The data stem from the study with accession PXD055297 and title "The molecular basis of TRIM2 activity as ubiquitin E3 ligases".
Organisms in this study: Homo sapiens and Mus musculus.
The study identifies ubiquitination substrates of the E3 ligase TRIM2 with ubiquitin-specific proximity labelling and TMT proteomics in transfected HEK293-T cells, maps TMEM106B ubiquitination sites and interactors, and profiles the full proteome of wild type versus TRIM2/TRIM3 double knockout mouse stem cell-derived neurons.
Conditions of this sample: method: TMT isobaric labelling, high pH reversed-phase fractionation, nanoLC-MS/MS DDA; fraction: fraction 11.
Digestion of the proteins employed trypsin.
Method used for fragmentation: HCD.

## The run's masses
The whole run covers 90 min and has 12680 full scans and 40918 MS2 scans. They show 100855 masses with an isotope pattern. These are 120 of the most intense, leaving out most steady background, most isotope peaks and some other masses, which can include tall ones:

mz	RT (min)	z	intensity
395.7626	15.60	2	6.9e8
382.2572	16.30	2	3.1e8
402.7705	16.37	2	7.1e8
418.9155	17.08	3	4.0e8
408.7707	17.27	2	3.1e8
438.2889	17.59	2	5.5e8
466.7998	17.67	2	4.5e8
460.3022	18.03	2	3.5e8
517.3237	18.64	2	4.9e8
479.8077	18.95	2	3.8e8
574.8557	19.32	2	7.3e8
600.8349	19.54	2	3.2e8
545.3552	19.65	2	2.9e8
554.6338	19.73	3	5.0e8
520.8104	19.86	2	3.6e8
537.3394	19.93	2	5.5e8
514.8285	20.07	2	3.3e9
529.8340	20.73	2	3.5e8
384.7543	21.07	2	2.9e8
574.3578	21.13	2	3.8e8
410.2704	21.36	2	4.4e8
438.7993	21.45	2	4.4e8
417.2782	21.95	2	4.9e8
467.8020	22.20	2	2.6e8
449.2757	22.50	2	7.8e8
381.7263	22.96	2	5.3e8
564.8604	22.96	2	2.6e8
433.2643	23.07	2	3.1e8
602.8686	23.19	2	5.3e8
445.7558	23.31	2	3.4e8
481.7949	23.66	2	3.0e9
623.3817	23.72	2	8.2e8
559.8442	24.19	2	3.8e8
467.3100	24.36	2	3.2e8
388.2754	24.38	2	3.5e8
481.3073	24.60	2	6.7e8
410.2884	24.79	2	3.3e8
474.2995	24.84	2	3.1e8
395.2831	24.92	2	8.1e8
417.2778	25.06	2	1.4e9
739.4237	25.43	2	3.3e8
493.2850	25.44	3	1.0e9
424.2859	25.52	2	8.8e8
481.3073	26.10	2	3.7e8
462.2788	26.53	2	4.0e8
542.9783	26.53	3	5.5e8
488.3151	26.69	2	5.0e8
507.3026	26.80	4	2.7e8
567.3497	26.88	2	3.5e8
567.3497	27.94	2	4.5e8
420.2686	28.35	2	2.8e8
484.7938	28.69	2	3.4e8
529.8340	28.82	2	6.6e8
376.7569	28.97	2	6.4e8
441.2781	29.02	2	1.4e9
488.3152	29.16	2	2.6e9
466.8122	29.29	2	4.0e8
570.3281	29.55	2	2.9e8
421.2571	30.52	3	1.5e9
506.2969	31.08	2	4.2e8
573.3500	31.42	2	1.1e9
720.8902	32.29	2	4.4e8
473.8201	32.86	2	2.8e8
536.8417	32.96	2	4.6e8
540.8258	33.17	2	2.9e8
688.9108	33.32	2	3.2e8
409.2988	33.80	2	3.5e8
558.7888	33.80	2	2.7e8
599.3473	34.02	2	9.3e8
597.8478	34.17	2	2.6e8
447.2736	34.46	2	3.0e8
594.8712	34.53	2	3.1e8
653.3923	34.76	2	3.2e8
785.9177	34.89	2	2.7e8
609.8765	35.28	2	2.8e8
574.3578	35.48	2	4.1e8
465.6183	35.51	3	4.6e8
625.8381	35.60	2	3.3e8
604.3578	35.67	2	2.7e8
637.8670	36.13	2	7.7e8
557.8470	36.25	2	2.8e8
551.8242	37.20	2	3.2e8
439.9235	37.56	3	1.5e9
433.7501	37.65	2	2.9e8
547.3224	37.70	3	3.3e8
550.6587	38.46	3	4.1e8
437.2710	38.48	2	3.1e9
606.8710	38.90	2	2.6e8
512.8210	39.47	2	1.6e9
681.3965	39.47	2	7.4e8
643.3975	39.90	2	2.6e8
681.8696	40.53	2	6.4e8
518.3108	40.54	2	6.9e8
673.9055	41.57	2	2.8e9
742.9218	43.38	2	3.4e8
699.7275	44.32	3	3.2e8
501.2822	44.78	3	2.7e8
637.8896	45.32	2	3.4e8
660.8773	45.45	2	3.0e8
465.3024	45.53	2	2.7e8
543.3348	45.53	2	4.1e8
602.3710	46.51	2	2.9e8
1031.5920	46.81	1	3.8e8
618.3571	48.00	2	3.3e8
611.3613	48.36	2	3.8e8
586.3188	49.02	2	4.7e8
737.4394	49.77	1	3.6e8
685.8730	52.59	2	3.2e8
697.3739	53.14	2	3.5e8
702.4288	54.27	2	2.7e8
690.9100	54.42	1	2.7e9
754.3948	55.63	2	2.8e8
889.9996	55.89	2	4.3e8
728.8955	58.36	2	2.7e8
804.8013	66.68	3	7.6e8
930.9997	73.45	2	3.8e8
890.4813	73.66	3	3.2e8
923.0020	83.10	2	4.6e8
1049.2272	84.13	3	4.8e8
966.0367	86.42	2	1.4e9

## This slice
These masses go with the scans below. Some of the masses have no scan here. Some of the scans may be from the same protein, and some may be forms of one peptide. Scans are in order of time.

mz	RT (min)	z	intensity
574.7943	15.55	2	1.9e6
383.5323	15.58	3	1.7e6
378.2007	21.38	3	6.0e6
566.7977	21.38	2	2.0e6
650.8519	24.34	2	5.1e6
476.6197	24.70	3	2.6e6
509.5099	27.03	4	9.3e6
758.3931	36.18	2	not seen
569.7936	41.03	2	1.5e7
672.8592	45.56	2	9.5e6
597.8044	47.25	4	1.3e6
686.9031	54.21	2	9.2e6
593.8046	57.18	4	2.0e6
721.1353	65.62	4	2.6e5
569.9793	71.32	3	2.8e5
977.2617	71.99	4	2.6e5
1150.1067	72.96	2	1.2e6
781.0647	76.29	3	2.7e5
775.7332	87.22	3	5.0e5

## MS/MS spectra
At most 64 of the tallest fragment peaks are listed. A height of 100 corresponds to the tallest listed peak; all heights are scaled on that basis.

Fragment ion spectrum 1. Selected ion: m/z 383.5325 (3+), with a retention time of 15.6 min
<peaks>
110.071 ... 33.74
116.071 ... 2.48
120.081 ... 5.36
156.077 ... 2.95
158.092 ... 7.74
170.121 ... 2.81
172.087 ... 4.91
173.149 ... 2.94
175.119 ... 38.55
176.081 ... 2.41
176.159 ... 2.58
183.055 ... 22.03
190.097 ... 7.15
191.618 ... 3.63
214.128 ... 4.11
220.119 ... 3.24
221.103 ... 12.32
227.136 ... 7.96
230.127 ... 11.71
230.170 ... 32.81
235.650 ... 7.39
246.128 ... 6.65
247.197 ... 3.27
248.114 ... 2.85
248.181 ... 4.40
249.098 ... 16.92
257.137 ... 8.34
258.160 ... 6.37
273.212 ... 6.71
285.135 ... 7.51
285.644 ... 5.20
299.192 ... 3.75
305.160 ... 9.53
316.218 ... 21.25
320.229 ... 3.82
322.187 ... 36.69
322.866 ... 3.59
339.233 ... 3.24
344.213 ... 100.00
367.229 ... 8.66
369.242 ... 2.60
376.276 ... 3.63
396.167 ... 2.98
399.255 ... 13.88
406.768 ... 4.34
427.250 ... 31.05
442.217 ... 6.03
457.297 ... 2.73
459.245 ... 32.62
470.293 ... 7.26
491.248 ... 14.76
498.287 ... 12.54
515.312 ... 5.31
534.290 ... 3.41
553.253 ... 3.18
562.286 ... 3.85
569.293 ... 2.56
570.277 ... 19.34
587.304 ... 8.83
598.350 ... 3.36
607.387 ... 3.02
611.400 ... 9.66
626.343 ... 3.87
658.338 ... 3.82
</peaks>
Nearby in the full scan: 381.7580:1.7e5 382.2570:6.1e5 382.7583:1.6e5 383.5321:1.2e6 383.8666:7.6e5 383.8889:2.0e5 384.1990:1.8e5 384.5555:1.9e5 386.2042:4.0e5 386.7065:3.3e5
Peak identities:
m/z 175.119: y(1) +R
m/z 322.187: y(2) +F
m/z 459.245: y(3) +H
m/z 230.127: y(3)^2
m/z 587.304: y(4) +Q
m/z 658.338: y(5) +A
m/z 220.119: y(5)^3
m/z 344.213: b(1) +(+229.16)-N
m/z 491.248: b(2) +M(+15.99)
m/z 562.286: b(3) +A
m/z 158.092: y(1)-NH3
m/z 305.160: y(2)-NH3
m/z 442.217: y(3)-NH3
m/z 569.293: y(4)-H2O
m/z 570.277: y(4)-NH3
m/z 285.644: y(4)-NH3^2
m/z 427.250: b(2)-CH4SO
m/z 498.287: b(3)-CH4SO
m/z 626.343: b(4)-CH4SO
m/z 316.218: a(1)
m/z 534.290: a(3)
m/z 257.137: internal-HF-CO
m/z 285.135: internal-HF
m/z 110.071: immonium H
m/z 120.081: immonium F
m/z 230.170: whole tag
Suggested sequence: (+229.16)-NM(+15.99)AQHFR
Conf.: almost certain, 99%

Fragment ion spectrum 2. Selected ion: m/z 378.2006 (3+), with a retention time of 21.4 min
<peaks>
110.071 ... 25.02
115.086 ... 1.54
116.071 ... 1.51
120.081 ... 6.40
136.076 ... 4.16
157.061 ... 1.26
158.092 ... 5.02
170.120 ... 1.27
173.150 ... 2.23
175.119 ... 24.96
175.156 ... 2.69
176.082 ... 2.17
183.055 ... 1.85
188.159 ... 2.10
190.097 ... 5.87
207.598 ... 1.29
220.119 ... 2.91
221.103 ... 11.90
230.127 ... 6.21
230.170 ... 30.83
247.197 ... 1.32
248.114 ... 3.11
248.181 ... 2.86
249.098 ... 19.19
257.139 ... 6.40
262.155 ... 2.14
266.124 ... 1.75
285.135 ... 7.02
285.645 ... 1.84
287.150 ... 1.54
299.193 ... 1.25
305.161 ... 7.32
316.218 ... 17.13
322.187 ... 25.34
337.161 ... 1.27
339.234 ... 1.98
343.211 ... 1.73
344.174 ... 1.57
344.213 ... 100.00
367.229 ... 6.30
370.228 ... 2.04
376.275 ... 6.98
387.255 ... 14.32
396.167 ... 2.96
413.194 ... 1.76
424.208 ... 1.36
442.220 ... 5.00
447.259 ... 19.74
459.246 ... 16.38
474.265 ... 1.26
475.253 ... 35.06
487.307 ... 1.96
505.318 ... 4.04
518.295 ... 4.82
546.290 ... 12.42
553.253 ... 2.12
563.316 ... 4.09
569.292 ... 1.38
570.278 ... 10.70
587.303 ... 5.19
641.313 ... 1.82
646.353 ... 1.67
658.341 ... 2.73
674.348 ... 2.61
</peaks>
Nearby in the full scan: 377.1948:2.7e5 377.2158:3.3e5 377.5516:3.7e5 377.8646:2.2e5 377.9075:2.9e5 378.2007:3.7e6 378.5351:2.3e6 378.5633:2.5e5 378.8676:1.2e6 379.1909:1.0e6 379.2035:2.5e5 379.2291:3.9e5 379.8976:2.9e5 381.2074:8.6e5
Relative to scan 1, the neutral mass is about 16.00 Da lighter. Recurring here: scan 1's b(1), y(1), y(2), y(3), y(3)^2, y(4), y(5) and y(5)^3. Moved by the same mass: scan 1's b(2) to 475.253, b(3) to 546.290.
Peak identities:
m/z 175.119: y(1) +R
m/z 322.187: y(2) +F
m/z 459.246: y(3) +H
m/z 230.127: y(3)^2
m/z 587.303: y(4) +Q
m/z 658.341: y(5) +A
m/z 220.119: y(5)^3
m/z 344.213: b(1) +(+229.16)-N
m/z 475.253: b(2) +M
m/z 546.290: b(3) +A
m/z 674.348: b(4) +Q
m/z 158.092: y(1)-NH3
m/z 305.161: y(2)-NH3
m/z 442.220: y(3)-NH3
m/z 569.292: y(4)-H2O
m/z 570.278: y(4)-NH3
m/z 285.645: y(4)-NH3^2
m/z 641.313: y(5)-NH3
m/z 316.218: a(1)
m/z 447.259: a(2)
m/z 518.295: a(3)
m/z 646.353: a(4)
m/z 257.139: internal-HF-CO
m/z 266.124: internal-QH
m/z 285.135: internal-HF
m/z 337.161: internal-AQH
m/z 413.194: internal-QHF
m/z 110.071: immonium H
m/z 120.081: immonium F
m/z 230.170: whole tag
Suggested sequence: (+229.16)-NMAQHFR
Conf.: almost certain, 99%

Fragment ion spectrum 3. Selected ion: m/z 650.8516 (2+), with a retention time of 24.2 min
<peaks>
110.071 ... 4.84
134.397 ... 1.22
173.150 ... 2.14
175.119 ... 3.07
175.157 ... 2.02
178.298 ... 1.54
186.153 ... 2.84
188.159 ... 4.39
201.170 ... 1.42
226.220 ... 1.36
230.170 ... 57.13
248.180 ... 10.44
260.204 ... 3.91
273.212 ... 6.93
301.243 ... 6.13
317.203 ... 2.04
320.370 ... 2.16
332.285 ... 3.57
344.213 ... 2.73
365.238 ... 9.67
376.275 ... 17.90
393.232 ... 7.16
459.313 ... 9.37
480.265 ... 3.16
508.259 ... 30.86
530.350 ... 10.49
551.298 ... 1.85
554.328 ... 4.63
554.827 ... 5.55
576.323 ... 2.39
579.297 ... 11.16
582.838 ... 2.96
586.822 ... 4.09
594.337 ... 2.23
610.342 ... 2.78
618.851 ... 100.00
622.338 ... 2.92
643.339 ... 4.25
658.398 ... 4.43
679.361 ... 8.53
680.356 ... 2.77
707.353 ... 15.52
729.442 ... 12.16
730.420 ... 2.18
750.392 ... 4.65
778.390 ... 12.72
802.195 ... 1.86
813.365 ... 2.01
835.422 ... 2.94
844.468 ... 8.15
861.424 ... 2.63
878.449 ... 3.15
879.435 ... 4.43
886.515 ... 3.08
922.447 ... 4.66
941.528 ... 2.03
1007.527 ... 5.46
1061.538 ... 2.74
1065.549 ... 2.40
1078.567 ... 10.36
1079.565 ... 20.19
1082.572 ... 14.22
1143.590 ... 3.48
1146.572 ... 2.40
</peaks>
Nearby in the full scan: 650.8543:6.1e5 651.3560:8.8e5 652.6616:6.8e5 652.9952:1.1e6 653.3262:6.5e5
Peak identities:
m/z 376.275: y(1) +K(+229.16)
m/z 393.232: b(1) +(+229.16)-Y
m/z 508.259: b(2) +D
m/z 579.297: b(3) +A
m/z 707.353: b(4) +Q
m/z 778.390: b(5) +A
m/z 459.313: y(2)-CH4SO
m/z 530.350: y(3)-CH4SO
m/z 729.442: y(5)-CH4SO
m/z 844.468: y(6)-CH4SO
m/z 861.424: b(6)-CH4SO
m/z 365.238: a(1)
m/z 480.265: a(2)
m/z 551.298: a(3)
m/z 679.361: a(4)
m/z 750.392: a(5)
m/z 618.851: prec-CH4SO^2
m/z 230.170: whole tag
Suggested sequence: (+229.16)-YDAQAM(+15.99)K(+229.16)
Conf.: almost certain, 99%

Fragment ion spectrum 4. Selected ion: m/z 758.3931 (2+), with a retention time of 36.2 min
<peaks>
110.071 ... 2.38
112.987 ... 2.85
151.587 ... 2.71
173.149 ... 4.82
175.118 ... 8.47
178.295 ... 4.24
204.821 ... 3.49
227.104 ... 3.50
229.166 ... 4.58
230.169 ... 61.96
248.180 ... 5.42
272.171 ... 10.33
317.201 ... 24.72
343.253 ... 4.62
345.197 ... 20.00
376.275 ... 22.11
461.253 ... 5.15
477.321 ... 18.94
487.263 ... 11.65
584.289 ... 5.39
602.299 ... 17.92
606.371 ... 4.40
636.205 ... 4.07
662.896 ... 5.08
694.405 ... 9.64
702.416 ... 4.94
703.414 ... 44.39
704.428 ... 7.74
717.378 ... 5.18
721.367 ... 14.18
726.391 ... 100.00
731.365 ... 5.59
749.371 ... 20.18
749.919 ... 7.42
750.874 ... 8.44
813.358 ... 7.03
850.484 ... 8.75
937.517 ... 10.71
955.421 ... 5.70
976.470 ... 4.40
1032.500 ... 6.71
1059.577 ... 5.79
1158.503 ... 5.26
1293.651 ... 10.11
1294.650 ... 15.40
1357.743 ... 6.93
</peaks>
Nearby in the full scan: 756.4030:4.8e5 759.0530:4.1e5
Peak identities:
m/z 376.275: y(1) +K(+229.16)
m/z 477.321: y(2) +T
m/z 703.414: y(4) +PE
m/z 850.484: y(5) +F
m/z 937.517: y(6) +S
m/z 345.197: b(1) +(+229.16)-D
m/z 813.358: b(5)
m/z 602.299: b(4)-CH4SO
m/z 317.201: a(1)
m/z 726.391: prec-CH4SO^2
m/z 230.169: whole tag
Suggested sequence: (+229.16)-DM(+15.99)SSFPETK(+229.16)
Conf.: almost certain, 99%

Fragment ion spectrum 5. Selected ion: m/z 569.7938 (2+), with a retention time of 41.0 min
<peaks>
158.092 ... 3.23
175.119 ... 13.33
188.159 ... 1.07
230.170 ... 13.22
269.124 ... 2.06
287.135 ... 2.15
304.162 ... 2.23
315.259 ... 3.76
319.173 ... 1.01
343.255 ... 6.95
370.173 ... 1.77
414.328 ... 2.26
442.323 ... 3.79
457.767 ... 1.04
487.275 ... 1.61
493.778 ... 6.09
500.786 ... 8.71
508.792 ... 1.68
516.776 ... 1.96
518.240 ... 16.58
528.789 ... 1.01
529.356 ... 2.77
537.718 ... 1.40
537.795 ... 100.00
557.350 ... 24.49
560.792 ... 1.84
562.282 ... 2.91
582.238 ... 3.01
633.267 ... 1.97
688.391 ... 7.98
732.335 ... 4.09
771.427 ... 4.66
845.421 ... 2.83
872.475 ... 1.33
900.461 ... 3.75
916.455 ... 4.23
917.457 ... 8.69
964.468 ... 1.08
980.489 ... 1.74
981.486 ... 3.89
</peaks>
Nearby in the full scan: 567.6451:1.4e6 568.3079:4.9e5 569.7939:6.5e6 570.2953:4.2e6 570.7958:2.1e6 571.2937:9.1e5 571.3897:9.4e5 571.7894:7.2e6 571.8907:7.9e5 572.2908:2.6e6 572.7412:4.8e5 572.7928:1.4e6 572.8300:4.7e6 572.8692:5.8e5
Peak identities:
m/z 175.119: y(1) +R
m/z 304.162: y(2) +E
m/z 582.238: y(4) +MM(+15.99)
m/z 343.255: b(1) +(+229.16)-L
m/z 442.323: b(2) +V
m/z 557.350: b(3) +D
m/z 688.391: b(4) +M
m/z 964.468: b(6) +M(+15.99)E
m/z 158.092: y(1)-NH3
m/z 287.135: y(2)-NH3
m/z 518.240: y(4)-CH4SO
m/z 633.267: y(5)-CH4SO
m/z 732.335: y(6)-CH4SO
m/z 771.427: b(5)-CH4SO
m/z 315.259: a(1)
m/z 414.328: a(2)
m/z 529.356: a(3)
m/z 537.795: prec-CH4SO^2
m/z 560.792: prec-H2O^2
m/z 230.170: whole tag
Suggested sequence: (+229.16)-LVDMM(+15.99)ER
Conf.: highly likely, 95%
Other possibilities: (+229.16)-LVDM(+15.99)MER, less likely, 5%
The site of the modification is ambiguous.

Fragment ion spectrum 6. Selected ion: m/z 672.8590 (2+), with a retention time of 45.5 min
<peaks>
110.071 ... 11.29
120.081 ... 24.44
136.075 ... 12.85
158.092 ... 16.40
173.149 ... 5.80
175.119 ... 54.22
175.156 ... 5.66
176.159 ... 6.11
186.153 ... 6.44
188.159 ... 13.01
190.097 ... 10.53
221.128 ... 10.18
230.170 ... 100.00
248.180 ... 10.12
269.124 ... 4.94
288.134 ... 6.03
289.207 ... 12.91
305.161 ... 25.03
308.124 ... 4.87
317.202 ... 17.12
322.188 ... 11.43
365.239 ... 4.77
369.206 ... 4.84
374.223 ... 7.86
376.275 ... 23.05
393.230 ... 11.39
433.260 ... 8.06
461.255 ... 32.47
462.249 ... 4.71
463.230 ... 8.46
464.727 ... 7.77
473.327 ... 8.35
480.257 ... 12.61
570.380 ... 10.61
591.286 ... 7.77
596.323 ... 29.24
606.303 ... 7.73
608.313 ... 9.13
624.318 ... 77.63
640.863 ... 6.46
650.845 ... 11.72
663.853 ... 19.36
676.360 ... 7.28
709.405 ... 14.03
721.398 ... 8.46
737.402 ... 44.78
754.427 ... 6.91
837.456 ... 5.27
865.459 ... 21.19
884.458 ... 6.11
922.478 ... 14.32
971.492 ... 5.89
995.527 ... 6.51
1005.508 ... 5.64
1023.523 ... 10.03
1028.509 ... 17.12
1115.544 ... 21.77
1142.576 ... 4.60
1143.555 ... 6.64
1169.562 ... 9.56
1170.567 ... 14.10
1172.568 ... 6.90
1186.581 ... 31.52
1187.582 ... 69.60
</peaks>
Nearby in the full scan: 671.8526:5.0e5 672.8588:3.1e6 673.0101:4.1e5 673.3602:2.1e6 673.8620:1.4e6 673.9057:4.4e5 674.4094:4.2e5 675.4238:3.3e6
Peak identities:
m/z 175.119: y(1) +R
m/z 322.188: y(2) +F
m/z 480.257: y(4) +GT
m/z 608.313: y(5) +Q
m/z 721.398: y(6) +L
m/z 884.458: y(7) +Y
m/z 971.492: y(8) +S
m/z 1028.509: y(9) +G
m/z 317.202: b(1) +(+229.16)-S
m/z 374.223: b(2) +G
m/z 461.255: b(3) +S
m/z 624.318: b(4) +Y
m/z 737.402: b(5) +L
m/z 865.459: b(6) +Q
m/z 922.478: b(7) +G
m/z 1023.523: b(8) +T
m/z 158.092: y(1)-NH3
m/z 305.161: y(2)-NH3
m/z 462.249: y(4)-H2O
m/z 463.230: y(4)-NH3
m/z 591.286: y(5)-NH3
m/z 606.303: b(4)-H2O
m/z 289.207: a(1)
m/z 433.260: a(3)
m/z 596.323: a(4)
m/z 709.405: a(5)
m/z 663.853: prec-H2O^2
m/z 308.124: internal-GSY
m/z 120.081: immonium F
m/z 136.075: immonium Y
m/z 230.170: whole tag
Suggested sequence: (+229.16)-SGSYLQGTFR
Conf.: almost certain, 99%

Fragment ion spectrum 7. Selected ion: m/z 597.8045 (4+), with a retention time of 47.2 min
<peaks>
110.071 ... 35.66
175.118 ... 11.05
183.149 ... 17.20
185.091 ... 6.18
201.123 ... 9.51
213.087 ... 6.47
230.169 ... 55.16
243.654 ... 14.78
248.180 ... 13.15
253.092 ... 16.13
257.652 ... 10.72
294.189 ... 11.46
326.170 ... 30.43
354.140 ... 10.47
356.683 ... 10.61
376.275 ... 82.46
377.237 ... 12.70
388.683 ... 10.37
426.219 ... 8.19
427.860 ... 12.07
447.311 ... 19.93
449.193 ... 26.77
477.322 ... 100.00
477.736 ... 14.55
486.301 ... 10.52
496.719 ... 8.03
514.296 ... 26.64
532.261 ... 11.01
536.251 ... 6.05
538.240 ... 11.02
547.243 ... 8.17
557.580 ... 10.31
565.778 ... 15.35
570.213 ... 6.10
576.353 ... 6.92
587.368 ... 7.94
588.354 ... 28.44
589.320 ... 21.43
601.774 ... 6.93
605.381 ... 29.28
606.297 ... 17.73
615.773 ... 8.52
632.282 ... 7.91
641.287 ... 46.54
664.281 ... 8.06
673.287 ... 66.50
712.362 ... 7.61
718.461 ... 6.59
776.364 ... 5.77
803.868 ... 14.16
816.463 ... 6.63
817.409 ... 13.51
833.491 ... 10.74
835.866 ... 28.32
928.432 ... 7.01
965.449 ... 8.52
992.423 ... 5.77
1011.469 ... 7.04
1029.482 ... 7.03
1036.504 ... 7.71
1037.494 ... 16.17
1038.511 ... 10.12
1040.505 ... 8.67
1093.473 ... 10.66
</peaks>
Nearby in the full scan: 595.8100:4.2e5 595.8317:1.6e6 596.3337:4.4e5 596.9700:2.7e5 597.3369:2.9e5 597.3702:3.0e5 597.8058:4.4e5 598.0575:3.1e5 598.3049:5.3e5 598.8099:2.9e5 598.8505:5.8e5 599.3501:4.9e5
Peak identities:
m/z 376.275: y(1) +K(+229.16)
m/z 477.322: y(2) +T
m/z 605.381: y(3) +Q
m/z 718.461: y(4) +L
m/z 833.491: y(5) +D
m/z 377.237: b(1) +(+229.16)-F
m/z 514.296: b(2) +H
m/z 257.652: b(2)^2
m/z 776.364: b(4) +M(+15.99)D
m/z 388.683: b(4)^2
m/z 992.423: b(6) +SE
m/z 496.719: b(6)^2
m/z 1093.473: b(7) +T
m/z 547.243: b(7)^2
m/z 615.773: b(8)^2 +H
m/z 673.287: b(9)^2 +D
m/z 449.193: b(9)^3
m/z 835.866: b(12)^2 +PID
m/z 557.580: b(12)^3
m/z 587.368: y(3)-H2O
m/z 588.354: y(3)-NH3
m/z 294.189: y(3)-H2O^2
m/z 816.463: y(5)-NH3
m/z 712.362: b(4)-CH4SO
m/z 928.432: b(6)-CH4SO
m/z 1029.482: b(7)-CH4SO
m/z 538.240: b(7)-H2O^2
m/z 664.281: b(9)-H2O^2
m/z 486.301: a(2)
m/z 185.091: internal-DP-CO
m/z 213.087: internal-DP
m/z 253.092: internal-HD
m/z 326.170: internal-DPI
m/z 354.140: internal-THD
m/z 110.071: immonium H
m/z 230.169: whole tag
Suggested sequence: (+229.16)-FHM(+15.99)DSETHDPIDLQTK(+229.16)
Conf.: almost certain, 99%

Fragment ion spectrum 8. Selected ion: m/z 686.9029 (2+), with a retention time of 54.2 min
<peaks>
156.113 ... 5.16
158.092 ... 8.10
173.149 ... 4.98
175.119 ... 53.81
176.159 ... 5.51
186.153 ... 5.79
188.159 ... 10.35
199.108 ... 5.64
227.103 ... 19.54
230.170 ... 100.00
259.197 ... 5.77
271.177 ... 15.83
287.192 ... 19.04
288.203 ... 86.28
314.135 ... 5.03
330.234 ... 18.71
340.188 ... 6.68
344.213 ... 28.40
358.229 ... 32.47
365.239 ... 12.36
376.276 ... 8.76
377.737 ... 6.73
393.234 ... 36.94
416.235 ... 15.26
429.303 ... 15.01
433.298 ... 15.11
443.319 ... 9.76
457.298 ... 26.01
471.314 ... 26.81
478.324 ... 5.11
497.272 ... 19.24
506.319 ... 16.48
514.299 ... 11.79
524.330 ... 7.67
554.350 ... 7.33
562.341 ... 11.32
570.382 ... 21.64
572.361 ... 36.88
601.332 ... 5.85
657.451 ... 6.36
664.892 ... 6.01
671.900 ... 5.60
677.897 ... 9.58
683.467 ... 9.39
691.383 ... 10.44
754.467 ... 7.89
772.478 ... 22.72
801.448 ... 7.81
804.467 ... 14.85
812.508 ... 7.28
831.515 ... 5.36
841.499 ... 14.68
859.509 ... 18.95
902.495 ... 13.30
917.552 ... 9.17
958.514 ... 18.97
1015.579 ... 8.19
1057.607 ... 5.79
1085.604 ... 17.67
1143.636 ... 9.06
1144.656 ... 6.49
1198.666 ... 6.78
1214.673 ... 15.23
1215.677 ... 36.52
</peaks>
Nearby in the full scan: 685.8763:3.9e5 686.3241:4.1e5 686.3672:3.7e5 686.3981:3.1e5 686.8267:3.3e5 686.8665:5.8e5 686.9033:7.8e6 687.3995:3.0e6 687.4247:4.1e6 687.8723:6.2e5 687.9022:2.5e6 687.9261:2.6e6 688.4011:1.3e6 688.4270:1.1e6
Peak identities:
m/z 175.119: y(1) +R
m/z 288.203: y(2) +I
m/z 514.299: y(4) +PE
m/z 601.332: y(5) +S
m/z 801.448: y(7) +LS
m/z 902.495: y(8) +T
m/z 1015.579: y(9) +L
m/z 287.192: b(1) +(+229.16)-G
m/z 358.229: b(2) +A
m/z 471.314: b(3) +L
m/z 572.361: b(4) +T
m/z 772.478: b(6) +LS
m/z 859.509: b(7) +S
m/z 1085.604: b(9) +PE
m/z 158.092: y(1)-NH3
m/z 271.177: y(2)-NH3
m/z 497.272: y(4)-NH3
m/z 554.350: b(4)-H2O
m/z 754.467: b(6)-H2O
m/z 841.499: b(7)-H2O
m/z 259.197: a(1)
m/z 330.234: a(2)
m/z 443.319: a(3)
m/z 831.515: a(7)
m/z 1057.607: a(9)
m/z 677.897: prec-H2O^2
m/z 199.108: internal-PE-CO
m/z 227.103: internal-PE
m/z 314.135: internal-SPE
m/z 340.188: internal-PEI
m/z 230.170: whole tag
Suggested sequence: (+229.16)-GALTLSSPEIR
Conf.: almost certain, 99%
Another precursor seems to contribute: (+229.16)-NIILEEGK(+229.16) [z=2] - y(1) 376.276, y(2) 433.298, b(2) 457.298, y(3) 562.341, b(3) 570.382, b(4) 683.467, y(4) 691.383, y(5) 804.467, b(5) 812.508, y(6) 917.552

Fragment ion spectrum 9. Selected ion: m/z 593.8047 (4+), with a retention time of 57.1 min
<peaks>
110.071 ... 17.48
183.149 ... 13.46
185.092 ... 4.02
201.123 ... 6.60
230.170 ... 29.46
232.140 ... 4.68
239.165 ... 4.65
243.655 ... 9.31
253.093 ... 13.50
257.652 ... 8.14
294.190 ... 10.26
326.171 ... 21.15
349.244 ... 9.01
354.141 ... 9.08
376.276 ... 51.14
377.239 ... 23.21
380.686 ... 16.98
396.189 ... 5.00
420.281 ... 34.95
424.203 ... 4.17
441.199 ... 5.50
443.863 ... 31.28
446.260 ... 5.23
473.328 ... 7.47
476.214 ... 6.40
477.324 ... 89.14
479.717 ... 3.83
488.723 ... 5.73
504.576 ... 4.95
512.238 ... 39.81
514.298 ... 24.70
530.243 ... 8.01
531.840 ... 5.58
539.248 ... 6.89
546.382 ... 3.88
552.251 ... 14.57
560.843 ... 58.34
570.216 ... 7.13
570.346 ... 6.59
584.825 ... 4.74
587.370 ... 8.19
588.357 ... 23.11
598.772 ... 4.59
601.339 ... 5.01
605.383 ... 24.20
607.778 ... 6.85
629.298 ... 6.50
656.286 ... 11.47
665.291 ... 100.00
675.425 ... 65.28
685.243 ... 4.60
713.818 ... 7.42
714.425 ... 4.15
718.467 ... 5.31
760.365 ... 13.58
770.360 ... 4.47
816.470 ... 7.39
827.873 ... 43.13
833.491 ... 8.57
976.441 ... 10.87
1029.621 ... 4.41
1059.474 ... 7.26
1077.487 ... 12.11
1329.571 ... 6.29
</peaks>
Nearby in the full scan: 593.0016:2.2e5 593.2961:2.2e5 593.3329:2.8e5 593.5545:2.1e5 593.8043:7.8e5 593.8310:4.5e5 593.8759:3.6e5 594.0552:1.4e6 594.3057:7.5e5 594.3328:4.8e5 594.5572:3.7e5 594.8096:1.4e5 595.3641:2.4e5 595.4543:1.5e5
Relative to scan 7, this peptide measures about 16.00 Da lighter. Recurring here: that scan's b(1), b(2), b(2)^2, y(1), y(2), y(3), y(4) and y(5). Shifted by that mass, divided by the ion's charge: that scan's b(4) to 760.365, b(4)^2 to 380.686, b(6) to 976.441, b(6)^2 to 488.723, b(7) to 1077.487.
Peak identities:
m/z 376.276: y(1) +K(+229.16)
m/z 477.324: y(2) +T
m/z 239.165: y(2)^2
m/z 605.383: y(3) +Q
m/z 718.467: y(4) +L
m/z 833.491: y(5) +D
m/z 377.239: b(1) +(+229.16)-F
m/z 514.298: b(2) +H
m/z 257.652: b(2)^2
m/z 760.365: b(4) +MD
m/z 380.686: b(4)^2
m/z 424.203: b(5)^2 +S
m/z 976.441: b(6) +E
m/z 488.723: b(6)^2
m/z 1077.487: b(7) +T
m/z 539.248: b(7)^2
m/z 607.778: b(8)^2 +H
m/z 1329.571: b(9) +D
m/z 665.291: b(9)^2
m/z 443.863: b(9)^3
m/z 713.818: b(10)^2 +P
m/z 476.214: b(10)^3
m/z 770.360: b(11)^2 +I
m/z 827.873: b(12)^2 +D
m/z 552.251: b(12)^3
m/z 587.370: y(3)-H2O
m/z 588.357: y(3)-NH3
m/z 294.190: y(3)-H2O^2
m/z 816.470: y(5)-NH3
m/z 479.717: b(6)-H2O^2
m/z 1059.474: b(7)-H2O
m/z 530.243: b(7)-H2O^2
m/z 598.772: b(8)-H2O^2
m/z 656.286: b(9)-H2O^2
m/z 349.244: a(1)
m/z 253.093: internal-HD
m/z 326.171: internal-DPI
m/z 354.141: internal-THD
m/z 441.199: internal-DPID
m/z 110.071: immonium H
m/z 230.170: whole tag
Suggested sequence: (+229.16)-FHMDSETHDPIDLQTK(+229.16)
Conf.: almost certain, 99%

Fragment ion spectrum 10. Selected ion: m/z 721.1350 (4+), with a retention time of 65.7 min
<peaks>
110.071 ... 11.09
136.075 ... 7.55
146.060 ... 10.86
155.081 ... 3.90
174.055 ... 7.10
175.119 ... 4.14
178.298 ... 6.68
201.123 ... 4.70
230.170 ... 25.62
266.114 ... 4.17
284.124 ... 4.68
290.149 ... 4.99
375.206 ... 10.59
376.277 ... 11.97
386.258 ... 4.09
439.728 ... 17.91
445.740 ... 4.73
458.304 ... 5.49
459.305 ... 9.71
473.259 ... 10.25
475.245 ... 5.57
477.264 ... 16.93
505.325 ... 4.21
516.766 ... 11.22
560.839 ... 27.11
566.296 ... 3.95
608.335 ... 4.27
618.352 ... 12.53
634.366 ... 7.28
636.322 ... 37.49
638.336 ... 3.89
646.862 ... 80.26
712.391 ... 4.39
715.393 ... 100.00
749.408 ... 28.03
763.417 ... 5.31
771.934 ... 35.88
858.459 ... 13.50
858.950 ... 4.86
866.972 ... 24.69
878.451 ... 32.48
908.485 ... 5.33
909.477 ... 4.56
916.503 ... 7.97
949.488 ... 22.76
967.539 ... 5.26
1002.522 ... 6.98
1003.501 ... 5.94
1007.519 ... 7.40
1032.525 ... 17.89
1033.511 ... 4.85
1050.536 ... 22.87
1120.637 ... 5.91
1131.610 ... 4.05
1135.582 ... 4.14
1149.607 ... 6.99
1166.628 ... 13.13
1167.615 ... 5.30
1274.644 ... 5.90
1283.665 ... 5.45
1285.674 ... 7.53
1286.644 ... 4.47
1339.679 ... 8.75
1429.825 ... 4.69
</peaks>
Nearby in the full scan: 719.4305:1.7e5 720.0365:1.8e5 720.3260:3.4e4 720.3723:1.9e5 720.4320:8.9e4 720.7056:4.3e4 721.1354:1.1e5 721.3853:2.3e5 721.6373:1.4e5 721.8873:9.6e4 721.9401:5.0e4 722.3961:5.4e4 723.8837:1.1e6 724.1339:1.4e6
Peak identities:
m/z 376.277: y(1) +K(+229.16)
m/z 505.325: y(2) +E
m/z 634.366: y(3) +E
m/z 560.839: y(5)^2 +K(+229.16)E
m/z 618.352: y(6)^2 +D
m/z 646.862: y(7)^2 +G
m/z 715.393: y(8)^2 +H
m/z 477.264: y(8)^3
m/z 771.934: y(9)^2 +I
m/z 866.972: y(10)^2 +W(+3.99)
m/z 916.503: y(11)^2 +V
m/z 473.259: b(2) +(+229.16)-EN
m/z 636.322: b(3) +Y
m/z 749.408: b(4) +L
m/z 878.451: b(5) +E
m/z 949.488: b(6) +A
m/z 1050.536: b(7) +T
m/z 1149.607: b(8) +V
m/z 1339.679: b(9) +W(+3.99)
m/z 858.459: y(10)-NH3^2
m/z 1032.525: b(7)-H2O
m/z 1033.511: b(7)-NH3
m/z 201.123: internal-TV
m/z 290.149: internal-VW(+3.99)
m/z 110.071: immonium H
m/z 136.075: immonium Y
m/z 230.170: whole tag
Suggested sequence: (+229.16)-ENYLEATVW(+3.99)IHGDK(+229.16)EEEK(+229.16)
Conf.: highly likely, 90%

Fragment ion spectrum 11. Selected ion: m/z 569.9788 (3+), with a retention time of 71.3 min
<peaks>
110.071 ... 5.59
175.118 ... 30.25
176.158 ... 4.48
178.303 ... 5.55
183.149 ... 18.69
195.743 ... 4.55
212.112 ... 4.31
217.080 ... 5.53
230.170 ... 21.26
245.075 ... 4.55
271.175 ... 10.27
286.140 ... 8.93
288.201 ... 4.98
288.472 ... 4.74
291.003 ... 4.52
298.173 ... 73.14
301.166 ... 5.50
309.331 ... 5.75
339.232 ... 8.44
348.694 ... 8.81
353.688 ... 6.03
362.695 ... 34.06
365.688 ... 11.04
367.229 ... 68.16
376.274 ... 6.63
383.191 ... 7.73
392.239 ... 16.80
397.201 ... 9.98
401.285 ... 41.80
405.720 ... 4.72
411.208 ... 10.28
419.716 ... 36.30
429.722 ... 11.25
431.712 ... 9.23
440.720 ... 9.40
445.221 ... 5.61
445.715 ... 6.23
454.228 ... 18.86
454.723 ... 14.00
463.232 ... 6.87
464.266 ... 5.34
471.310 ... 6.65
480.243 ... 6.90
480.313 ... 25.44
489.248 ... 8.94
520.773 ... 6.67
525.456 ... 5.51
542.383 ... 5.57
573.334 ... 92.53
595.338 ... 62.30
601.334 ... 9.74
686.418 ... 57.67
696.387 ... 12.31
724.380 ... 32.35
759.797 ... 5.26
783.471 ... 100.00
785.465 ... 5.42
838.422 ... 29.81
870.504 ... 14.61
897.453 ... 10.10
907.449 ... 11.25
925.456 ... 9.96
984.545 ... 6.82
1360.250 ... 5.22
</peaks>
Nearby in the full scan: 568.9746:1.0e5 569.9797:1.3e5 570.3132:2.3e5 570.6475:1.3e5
Peak identities:
m/z 175.118: y(1) +R
m/z 288.201: y(2) +L
m/z 401.285: y(3) +L
m/z 573.334: y(5) +GD
m/z 686.418: y(6) +L
m/z 783.471: y(7) +P
m/z 392.239: y(7)^2
m/z 870.504: y(8) +S
m/z 984.545: y(9) +N
m/z 367.229: b(1) +(+229.16)-H
m/z 480.313: b(2) +L
m/z 595.338: b(3) +D
m/z 298.173: b(3)^2
m/z 724.380: b(4) +E
m/z 362.695: b(4)^2
m/z 838.422: b(5) +N
m/z 419.716: b(5)^2
m/z 925.456: b(6) +S
m/z 463.232: b(6)^2
m/z 271.175: y(2)-NH3
m/z 353.688: b(4)-H2O^2
m/z 907.449: b(6)-H2O
m/z 454.228: b(6)-H2O^2
m/z 454.723: b(6)-NH3^2
m/z 339.232: a(1)
m/z 696.387: a(4)
m/z 217.080: internal-DE-CO
m/z 245.075: internal-DE
m/z 286.140: internal-LGD
m/z 383.191: internal-PLGD
m/z 110.071: immonium H
m/z 230.170: whole tag
Suggested sequence: (+229.16)-HLDENSPLGDLLR
Conf.: almost certain, 99%

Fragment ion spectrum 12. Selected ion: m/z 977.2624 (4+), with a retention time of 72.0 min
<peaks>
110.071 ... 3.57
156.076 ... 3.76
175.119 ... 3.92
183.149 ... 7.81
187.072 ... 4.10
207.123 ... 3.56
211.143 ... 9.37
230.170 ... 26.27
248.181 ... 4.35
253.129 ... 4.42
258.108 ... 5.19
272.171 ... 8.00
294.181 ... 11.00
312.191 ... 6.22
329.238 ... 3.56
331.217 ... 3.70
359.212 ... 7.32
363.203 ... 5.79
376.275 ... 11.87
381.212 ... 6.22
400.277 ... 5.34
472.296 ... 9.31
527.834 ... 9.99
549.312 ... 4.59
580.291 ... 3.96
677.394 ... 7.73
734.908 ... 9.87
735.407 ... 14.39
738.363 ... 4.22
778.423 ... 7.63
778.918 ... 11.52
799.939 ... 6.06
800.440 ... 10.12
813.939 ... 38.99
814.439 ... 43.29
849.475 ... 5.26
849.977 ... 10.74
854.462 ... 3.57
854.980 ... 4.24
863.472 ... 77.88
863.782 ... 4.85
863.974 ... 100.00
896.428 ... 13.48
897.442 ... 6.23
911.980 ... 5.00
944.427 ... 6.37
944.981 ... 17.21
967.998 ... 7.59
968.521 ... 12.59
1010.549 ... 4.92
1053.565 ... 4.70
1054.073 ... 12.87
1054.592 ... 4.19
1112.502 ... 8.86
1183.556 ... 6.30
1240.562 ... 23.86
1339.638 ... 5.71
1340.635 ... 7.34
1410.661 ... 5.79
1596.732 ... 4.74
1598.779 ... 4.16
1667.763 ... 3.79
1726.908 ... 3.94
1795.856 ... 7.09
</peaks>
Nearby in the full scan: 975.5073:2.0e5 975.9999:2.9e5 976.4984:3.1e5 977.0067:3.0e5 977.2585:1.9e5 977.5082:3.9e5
Peak identities:
m/z 175.119: y(1) +R
m/z 272.171: y(2) +P
m/z 580.291: y(5) +GNH
m/z 738.363: y(7) +SA
m/z 896.428: y(9) +GT
m/z 1112.502: y(11) +SE
m/z 1183.556: y(12) +A
m/z 1240.562: y(13) +G
m/z 1339.638: y(14) +V
m/z 1410.661: y(15) +A
m/z 1596.732: y(17) +GE
m/z 1667.763: y(18) +A
m/z 359.212: b(1) +(+229.16)-E
m/z 472.296: b(2) +L
m/z 527.834: b(6)^2
m/z 677.394: b(9)^2 +PSD
m/z 734.908: b(10)^2 +D
m/z 778.423: b(11)^2 +S
m/z 813.939: b(12)^2 +A
m/z 863.472: b(13)^2 +V
m/z 854.462: b(13)-H2O^2
m/z 1010.549: b(16)-NH3^2
m/z 1053.565: b(17)-H2O^2
m/z 1054.073: b(17)-NH3^2
m/z 331.217: a(1)
m/z 183.149: internal-LP-CO
m/z 187.072: internal-GE
m/z 211.143: internal-LP
m/z 258.108: internal-AGE
m/z 294.181: internal-PLT-H2O
m/z 312.191: internal-PLT
m/z 110.071: immonium H
m/z 230.170: whole tag
m/z 735.407: b(10)^2 isotope
m/z 814.439: b(12)^2 isotope
m/z 863.974: b(13)^2 isotope
m/z 1340.635: y(14) isotope
Suggested sequence: (+229.16)-ELPGAK(+229.16)PSDDSAVPLTSLAGEAVGASEGTSAGNHPR via the M+2 peak
Conf.: almost certain, 99%

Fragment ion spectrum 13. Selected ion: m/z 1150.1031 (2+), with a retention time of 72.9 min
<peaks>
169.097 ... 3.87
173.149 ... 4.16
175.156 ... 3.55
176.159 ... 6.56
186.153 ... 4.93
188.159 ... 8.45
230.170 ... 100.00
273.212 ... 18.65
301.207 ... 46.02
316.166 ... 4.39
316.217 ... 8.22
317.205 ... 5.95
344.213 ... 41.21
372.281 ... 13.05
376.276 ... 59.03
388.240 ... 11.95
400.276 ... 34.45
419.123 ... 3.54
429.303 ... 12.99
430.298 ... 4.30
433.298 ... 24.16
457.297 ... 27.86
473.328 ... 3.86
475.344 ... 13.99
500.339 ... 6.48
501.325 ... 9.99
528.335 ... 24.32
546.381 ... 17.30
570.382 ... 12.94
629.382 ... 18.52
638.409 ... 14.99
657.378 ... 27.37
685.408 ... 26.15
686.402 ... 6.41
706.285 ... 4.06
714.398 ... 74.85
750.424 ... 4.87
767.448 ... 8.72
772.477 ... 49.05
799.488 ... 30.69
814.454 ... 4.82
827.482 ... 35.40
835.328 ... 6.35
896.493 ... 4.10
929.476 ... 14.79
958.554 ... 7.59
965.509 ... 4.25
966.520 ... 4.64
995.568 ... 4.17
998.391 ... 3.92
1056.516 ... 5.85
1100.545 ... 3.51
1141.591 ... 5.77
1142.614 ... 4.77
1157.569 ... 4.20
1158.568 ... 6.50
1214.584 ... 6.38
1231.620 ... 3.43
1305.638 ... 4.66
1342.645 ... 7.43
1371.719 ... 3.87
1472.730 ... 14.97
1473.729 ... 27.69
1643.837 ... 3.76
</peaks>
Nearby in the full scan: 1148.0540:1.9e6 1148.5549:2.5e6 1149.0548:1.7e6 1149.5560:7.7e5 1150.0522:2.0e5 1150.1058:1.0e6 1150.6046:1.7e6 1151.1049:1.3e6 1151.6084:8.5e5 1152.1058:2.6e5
Peak identities:
m/z 376.276: y(1) +K(+229.16)
m/z 475.344: y(2) +V
m/z 638.409: y(3) +Y
m/z 767.448: y(4) +E
m/z 896.493: y(5) +E
m/z 1056.516: y(6) +C(+57.02)
m/z 1157.569: y(7) +T
m/z 1472.730: y(10) +PAF
m/z 301.207: b(1) +(+229.16)-A
m/z 400.276: b(2) +V
m/z 528.335: b(3) +Q
m/z 657.378: b(4) +E
m/z 714.398: b(5) +G
m/z 827.482: b(6) +I
m/z 995.568: b(8) +PA
m/z 750.424: y(4)-NH3
m/z 273.212: a(1)
m/z 372.281: a(2)
m/z 500.339: a(3)
m/z 629.382: a(4)
m/z 686.402: a(5)
m/z 799.488: a(6)
m/z 1141.591: prec-NH3^2
m/z 169.097: internal-PA
m/z 316.166: internal-PAF
m/z 419.123: internal-C(+57.02)EE
m/z 706.285: internal-PAFTC(+57.02)E
m/z 230.170: whole tag
Suggested sequence: (+229.16)-AVQEGIPAFTC(+57.02)EEYVK(+229.16)
Conf.: almost certain, 99%
Another precursor seems to contribute: (+229.16)-NLIDEDGNNQWPEGLK(+229.16) [z=2] - b(2) 457.297, y(3) 546.381, b(3) 570.382, b(4) 685.408, y(5) 772.477, b(5) 814.454, b(6) 929.476, y(6) 958.554, b(8) 1100.545, b(9) 1214.584, b(10) 1342.645, y(10) 1371.719

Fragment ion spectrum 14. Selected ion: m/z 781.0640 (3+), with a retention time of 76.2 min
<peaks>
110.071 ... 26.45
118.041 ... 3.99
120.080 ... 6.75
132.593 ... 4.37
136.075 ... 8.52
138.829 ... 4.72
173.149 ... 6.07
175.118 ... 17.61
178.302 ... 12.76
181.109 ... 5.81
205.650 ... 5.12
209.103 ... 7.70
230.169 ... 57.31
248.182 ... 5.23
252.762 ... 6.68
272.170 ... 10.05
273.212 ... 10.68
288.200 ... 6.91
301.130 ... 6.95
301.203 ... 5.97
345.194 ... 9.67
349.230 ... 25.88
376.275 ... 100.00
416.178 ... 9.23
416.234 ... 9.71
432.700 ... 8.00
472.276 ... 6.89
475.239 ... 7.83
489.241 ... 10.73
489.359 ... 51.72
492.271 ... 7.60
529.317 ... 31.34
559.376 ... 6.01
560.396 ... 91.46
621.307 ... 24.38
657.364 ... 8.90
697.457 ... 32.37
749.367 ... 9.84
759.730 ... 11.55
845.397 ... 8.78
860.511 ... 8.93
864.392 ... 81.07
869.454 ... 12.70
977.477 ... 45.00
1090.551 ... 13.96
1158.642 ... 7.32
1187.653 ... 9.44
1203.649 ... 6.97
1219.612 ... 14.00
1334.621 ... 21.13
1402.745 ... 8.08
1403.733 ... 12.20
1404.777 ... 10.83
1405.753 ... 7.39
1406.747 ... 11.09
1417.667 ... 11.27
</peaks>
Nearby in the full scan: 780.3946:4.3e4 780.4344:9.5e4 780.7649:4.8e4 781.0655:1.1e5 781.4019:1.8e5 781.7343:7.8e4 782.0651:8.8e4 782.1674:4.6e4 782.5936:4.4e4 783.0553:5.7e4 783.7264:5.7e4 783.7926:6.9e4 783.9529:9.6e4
Peak identities:
m/z 376.275: y(1) +K(+229.16)
m/z 489.359: y(2) +I
m/z 560.396: y(3) +A
m/z 697.457: y(4) +H
m/z 349.230: y(4)^2
m/z 860.511: y(5) +Y
m/z 345.194: b(1) +(+229.16)-D
m/z 492.271: b(2) +F
m/z 621.307: b(3) +E
m/z 749.367: b(4) +Q
m/z 864.392: b(5) +D
m/z 977.477: b(6) +I
m/z 1090.551: b(7) +L
m/z 1219.612: b(8) +E
m/z 1334.621: b(9) +D
m/z 1417.667: b(10)-CH4SO
m/z 759.730: prec-CH4SO^3
m/z 181.109: internal-HA-CO
m/z 209.103: internal-HA
m/z 301.130: internal-YH
m/z 110.071: immonium H
m/z 120.080: immonium F
m/z 136.075: immonium Y
m/z 230.169: whole tag
Suggested sequence: (+229.16)-DFEQDILEDM(+15.99)YHAIK(+229.16)
Conf.: almost certain, 99%

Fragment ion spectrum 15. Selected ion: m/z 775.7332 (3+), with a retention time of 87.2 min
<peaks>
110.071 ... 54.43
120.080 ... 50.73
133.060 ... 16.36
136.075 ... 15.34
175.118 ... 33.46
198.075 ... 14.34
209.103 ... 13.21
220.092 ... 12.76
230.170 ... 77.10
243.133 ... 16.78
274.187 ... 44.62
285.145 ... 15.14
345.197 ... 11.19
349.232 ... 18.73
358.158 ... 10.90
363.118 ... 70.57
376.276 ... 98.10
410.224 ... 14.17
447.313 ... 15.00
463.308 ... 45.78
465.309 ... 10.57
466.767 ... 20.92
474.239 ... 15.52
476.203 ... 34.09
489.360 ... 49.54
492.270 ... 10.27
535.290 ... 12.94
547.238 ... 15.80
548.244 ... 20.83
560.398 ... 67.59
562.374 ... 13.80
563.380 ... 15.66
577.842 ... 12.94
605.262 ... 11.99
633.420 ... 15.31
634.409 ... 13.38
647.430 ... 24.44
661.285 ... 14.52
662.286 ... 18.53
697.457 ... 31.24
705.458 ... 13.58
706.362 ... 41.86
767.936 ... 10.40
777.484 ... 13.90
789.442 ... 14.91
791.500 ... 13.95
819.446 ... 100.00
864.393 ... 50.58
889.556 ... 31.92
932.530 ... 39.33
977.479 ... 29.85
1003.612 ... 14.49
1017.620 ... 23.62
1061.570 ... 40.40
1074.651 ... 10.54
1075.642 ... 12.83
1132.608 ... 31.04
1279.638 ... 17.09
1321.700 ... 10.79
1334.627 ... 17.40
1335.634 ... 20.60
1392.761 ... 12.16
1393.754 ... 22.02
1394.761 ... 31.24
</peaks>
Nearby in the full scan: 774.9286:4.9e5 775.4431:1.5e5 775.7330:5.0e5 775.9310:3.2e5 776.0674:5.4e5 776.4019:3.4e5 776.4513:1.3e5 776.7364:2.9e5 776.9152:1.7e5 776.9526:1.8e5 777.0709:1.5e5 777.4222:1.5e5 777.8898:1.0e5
Compared with scan 14, the neutral mass is about 15.99 Da lighter. Shared peaks include that scan's b(5), b(6), b(9), y(1), y(2), y(3), y(4) and y(4)^2.
Peak identities:
m/z 376.276: y(1) +K(+229.16)
m/z 489.360: y(2) +I
m/z 560.398: y(3) +A
m/z 697.457: y(4) +H
m/z 349.232: y(4)^2
m/z 345.197: b(1) +(+229.16)-D
m/z 492.270: b(2) +F
m/z 864.393: b(5) +EQD
m/z 977.479: b(6) +I
m/z 1334.627: b(9) +LED
m/z 110.071: immonium H
m/z 120.080: immonium F
m/z 136.075: immonium Y
m/z 230.170: whole tag
m/z 1335.634: b(9) isotope
Suggested sequence: (+229.16)-DFEQDILEDMYHAIK(+229.16)
Conf.: almost certain, 99%

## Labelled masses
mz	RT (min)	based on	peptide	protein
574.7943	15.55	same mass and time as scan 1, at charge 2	(+229.16)-NM(+15.99)AQHFR	Plcg1
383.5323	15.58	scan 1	(+229.16)-NM(+15.99)AQHFR	Plcg1
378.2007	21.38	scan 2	(+229.16)-NMAQHFR	Plcg1
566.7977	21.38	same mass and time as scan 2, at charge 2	(+229.16)-NMAQHFR	Plcg1
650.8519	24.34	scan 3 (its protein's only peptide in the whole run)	(+229.16)-YDAQAM(+15.99)K(+229.16)	Clptm1l (rests on one peptide)
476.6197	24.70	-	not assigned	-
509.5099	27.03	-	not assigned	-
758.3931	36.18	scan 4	(+229.16)-DM(+15.99)SSFPETK(+229.16)	Plcg1
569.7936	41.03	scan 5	(+229.16)-LVDMM(+15.99)ER (site uncertain)	Ddx3x (or a close relative)
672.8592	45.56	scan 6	(+229.16)-SGSYLQGTFR	Dis3
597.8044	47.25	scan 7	(+229.16)-FHM(+15.99)DSETHDPIDLQTK(+229.16)	Dis3
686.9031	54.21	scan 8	(+229.16)-GALTLSSPEIR	Dis3
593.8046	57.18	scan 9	(+229.16)-FHMDSETHDPIDLQTK(+229.16)	Dis3
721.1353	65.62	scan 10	(+229.16)-ENYLEATVW(+3.99)IHGDK(+229.16)EEEK(+229.16)	Dis3
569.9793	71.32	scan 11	(+229.16)-HLDENSPLGDLLR	Plcg1
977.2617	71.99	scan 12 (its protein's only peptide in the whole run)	(+229.16)-ELPGAK(+229.16)PSDDSAVPLTSLAGEAVGASEGTSAGNHPR via the M+2 peak	Slc20a2 (rests on one peptide)
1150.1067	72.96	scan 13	(+229.16)-AVQEGIPAFTC(+57.02)EEYVK(+229.16)	Dis3
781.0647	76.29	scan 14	(+229.16)-DFEQDILEDM(+15.99)YHAIK(+229.16)	Gbf1
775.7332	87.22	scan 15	(+229.16)-DFEQDILEDMYHAIK(+229.16)	Gbf1

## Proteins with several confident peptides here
- Scans 1, 2, 4 and 11: 3 peptides of 1-phosphatidylinositol 4,5-bisphosphate phosphodiesterase gamma-1 (Plcg1, Q62077). These scans cover residues 424-430, 861-873 and 979-987 of its 1302 residues.
- Scans 6, 7, 8, 9, 10 and 13: 5 peptides of Exosome complex exonuclease RRP44 (Dis3, Q9CSH3). These scans cover residues 184-199, 243-252, 256-273 and 628-654 of its 958 residues.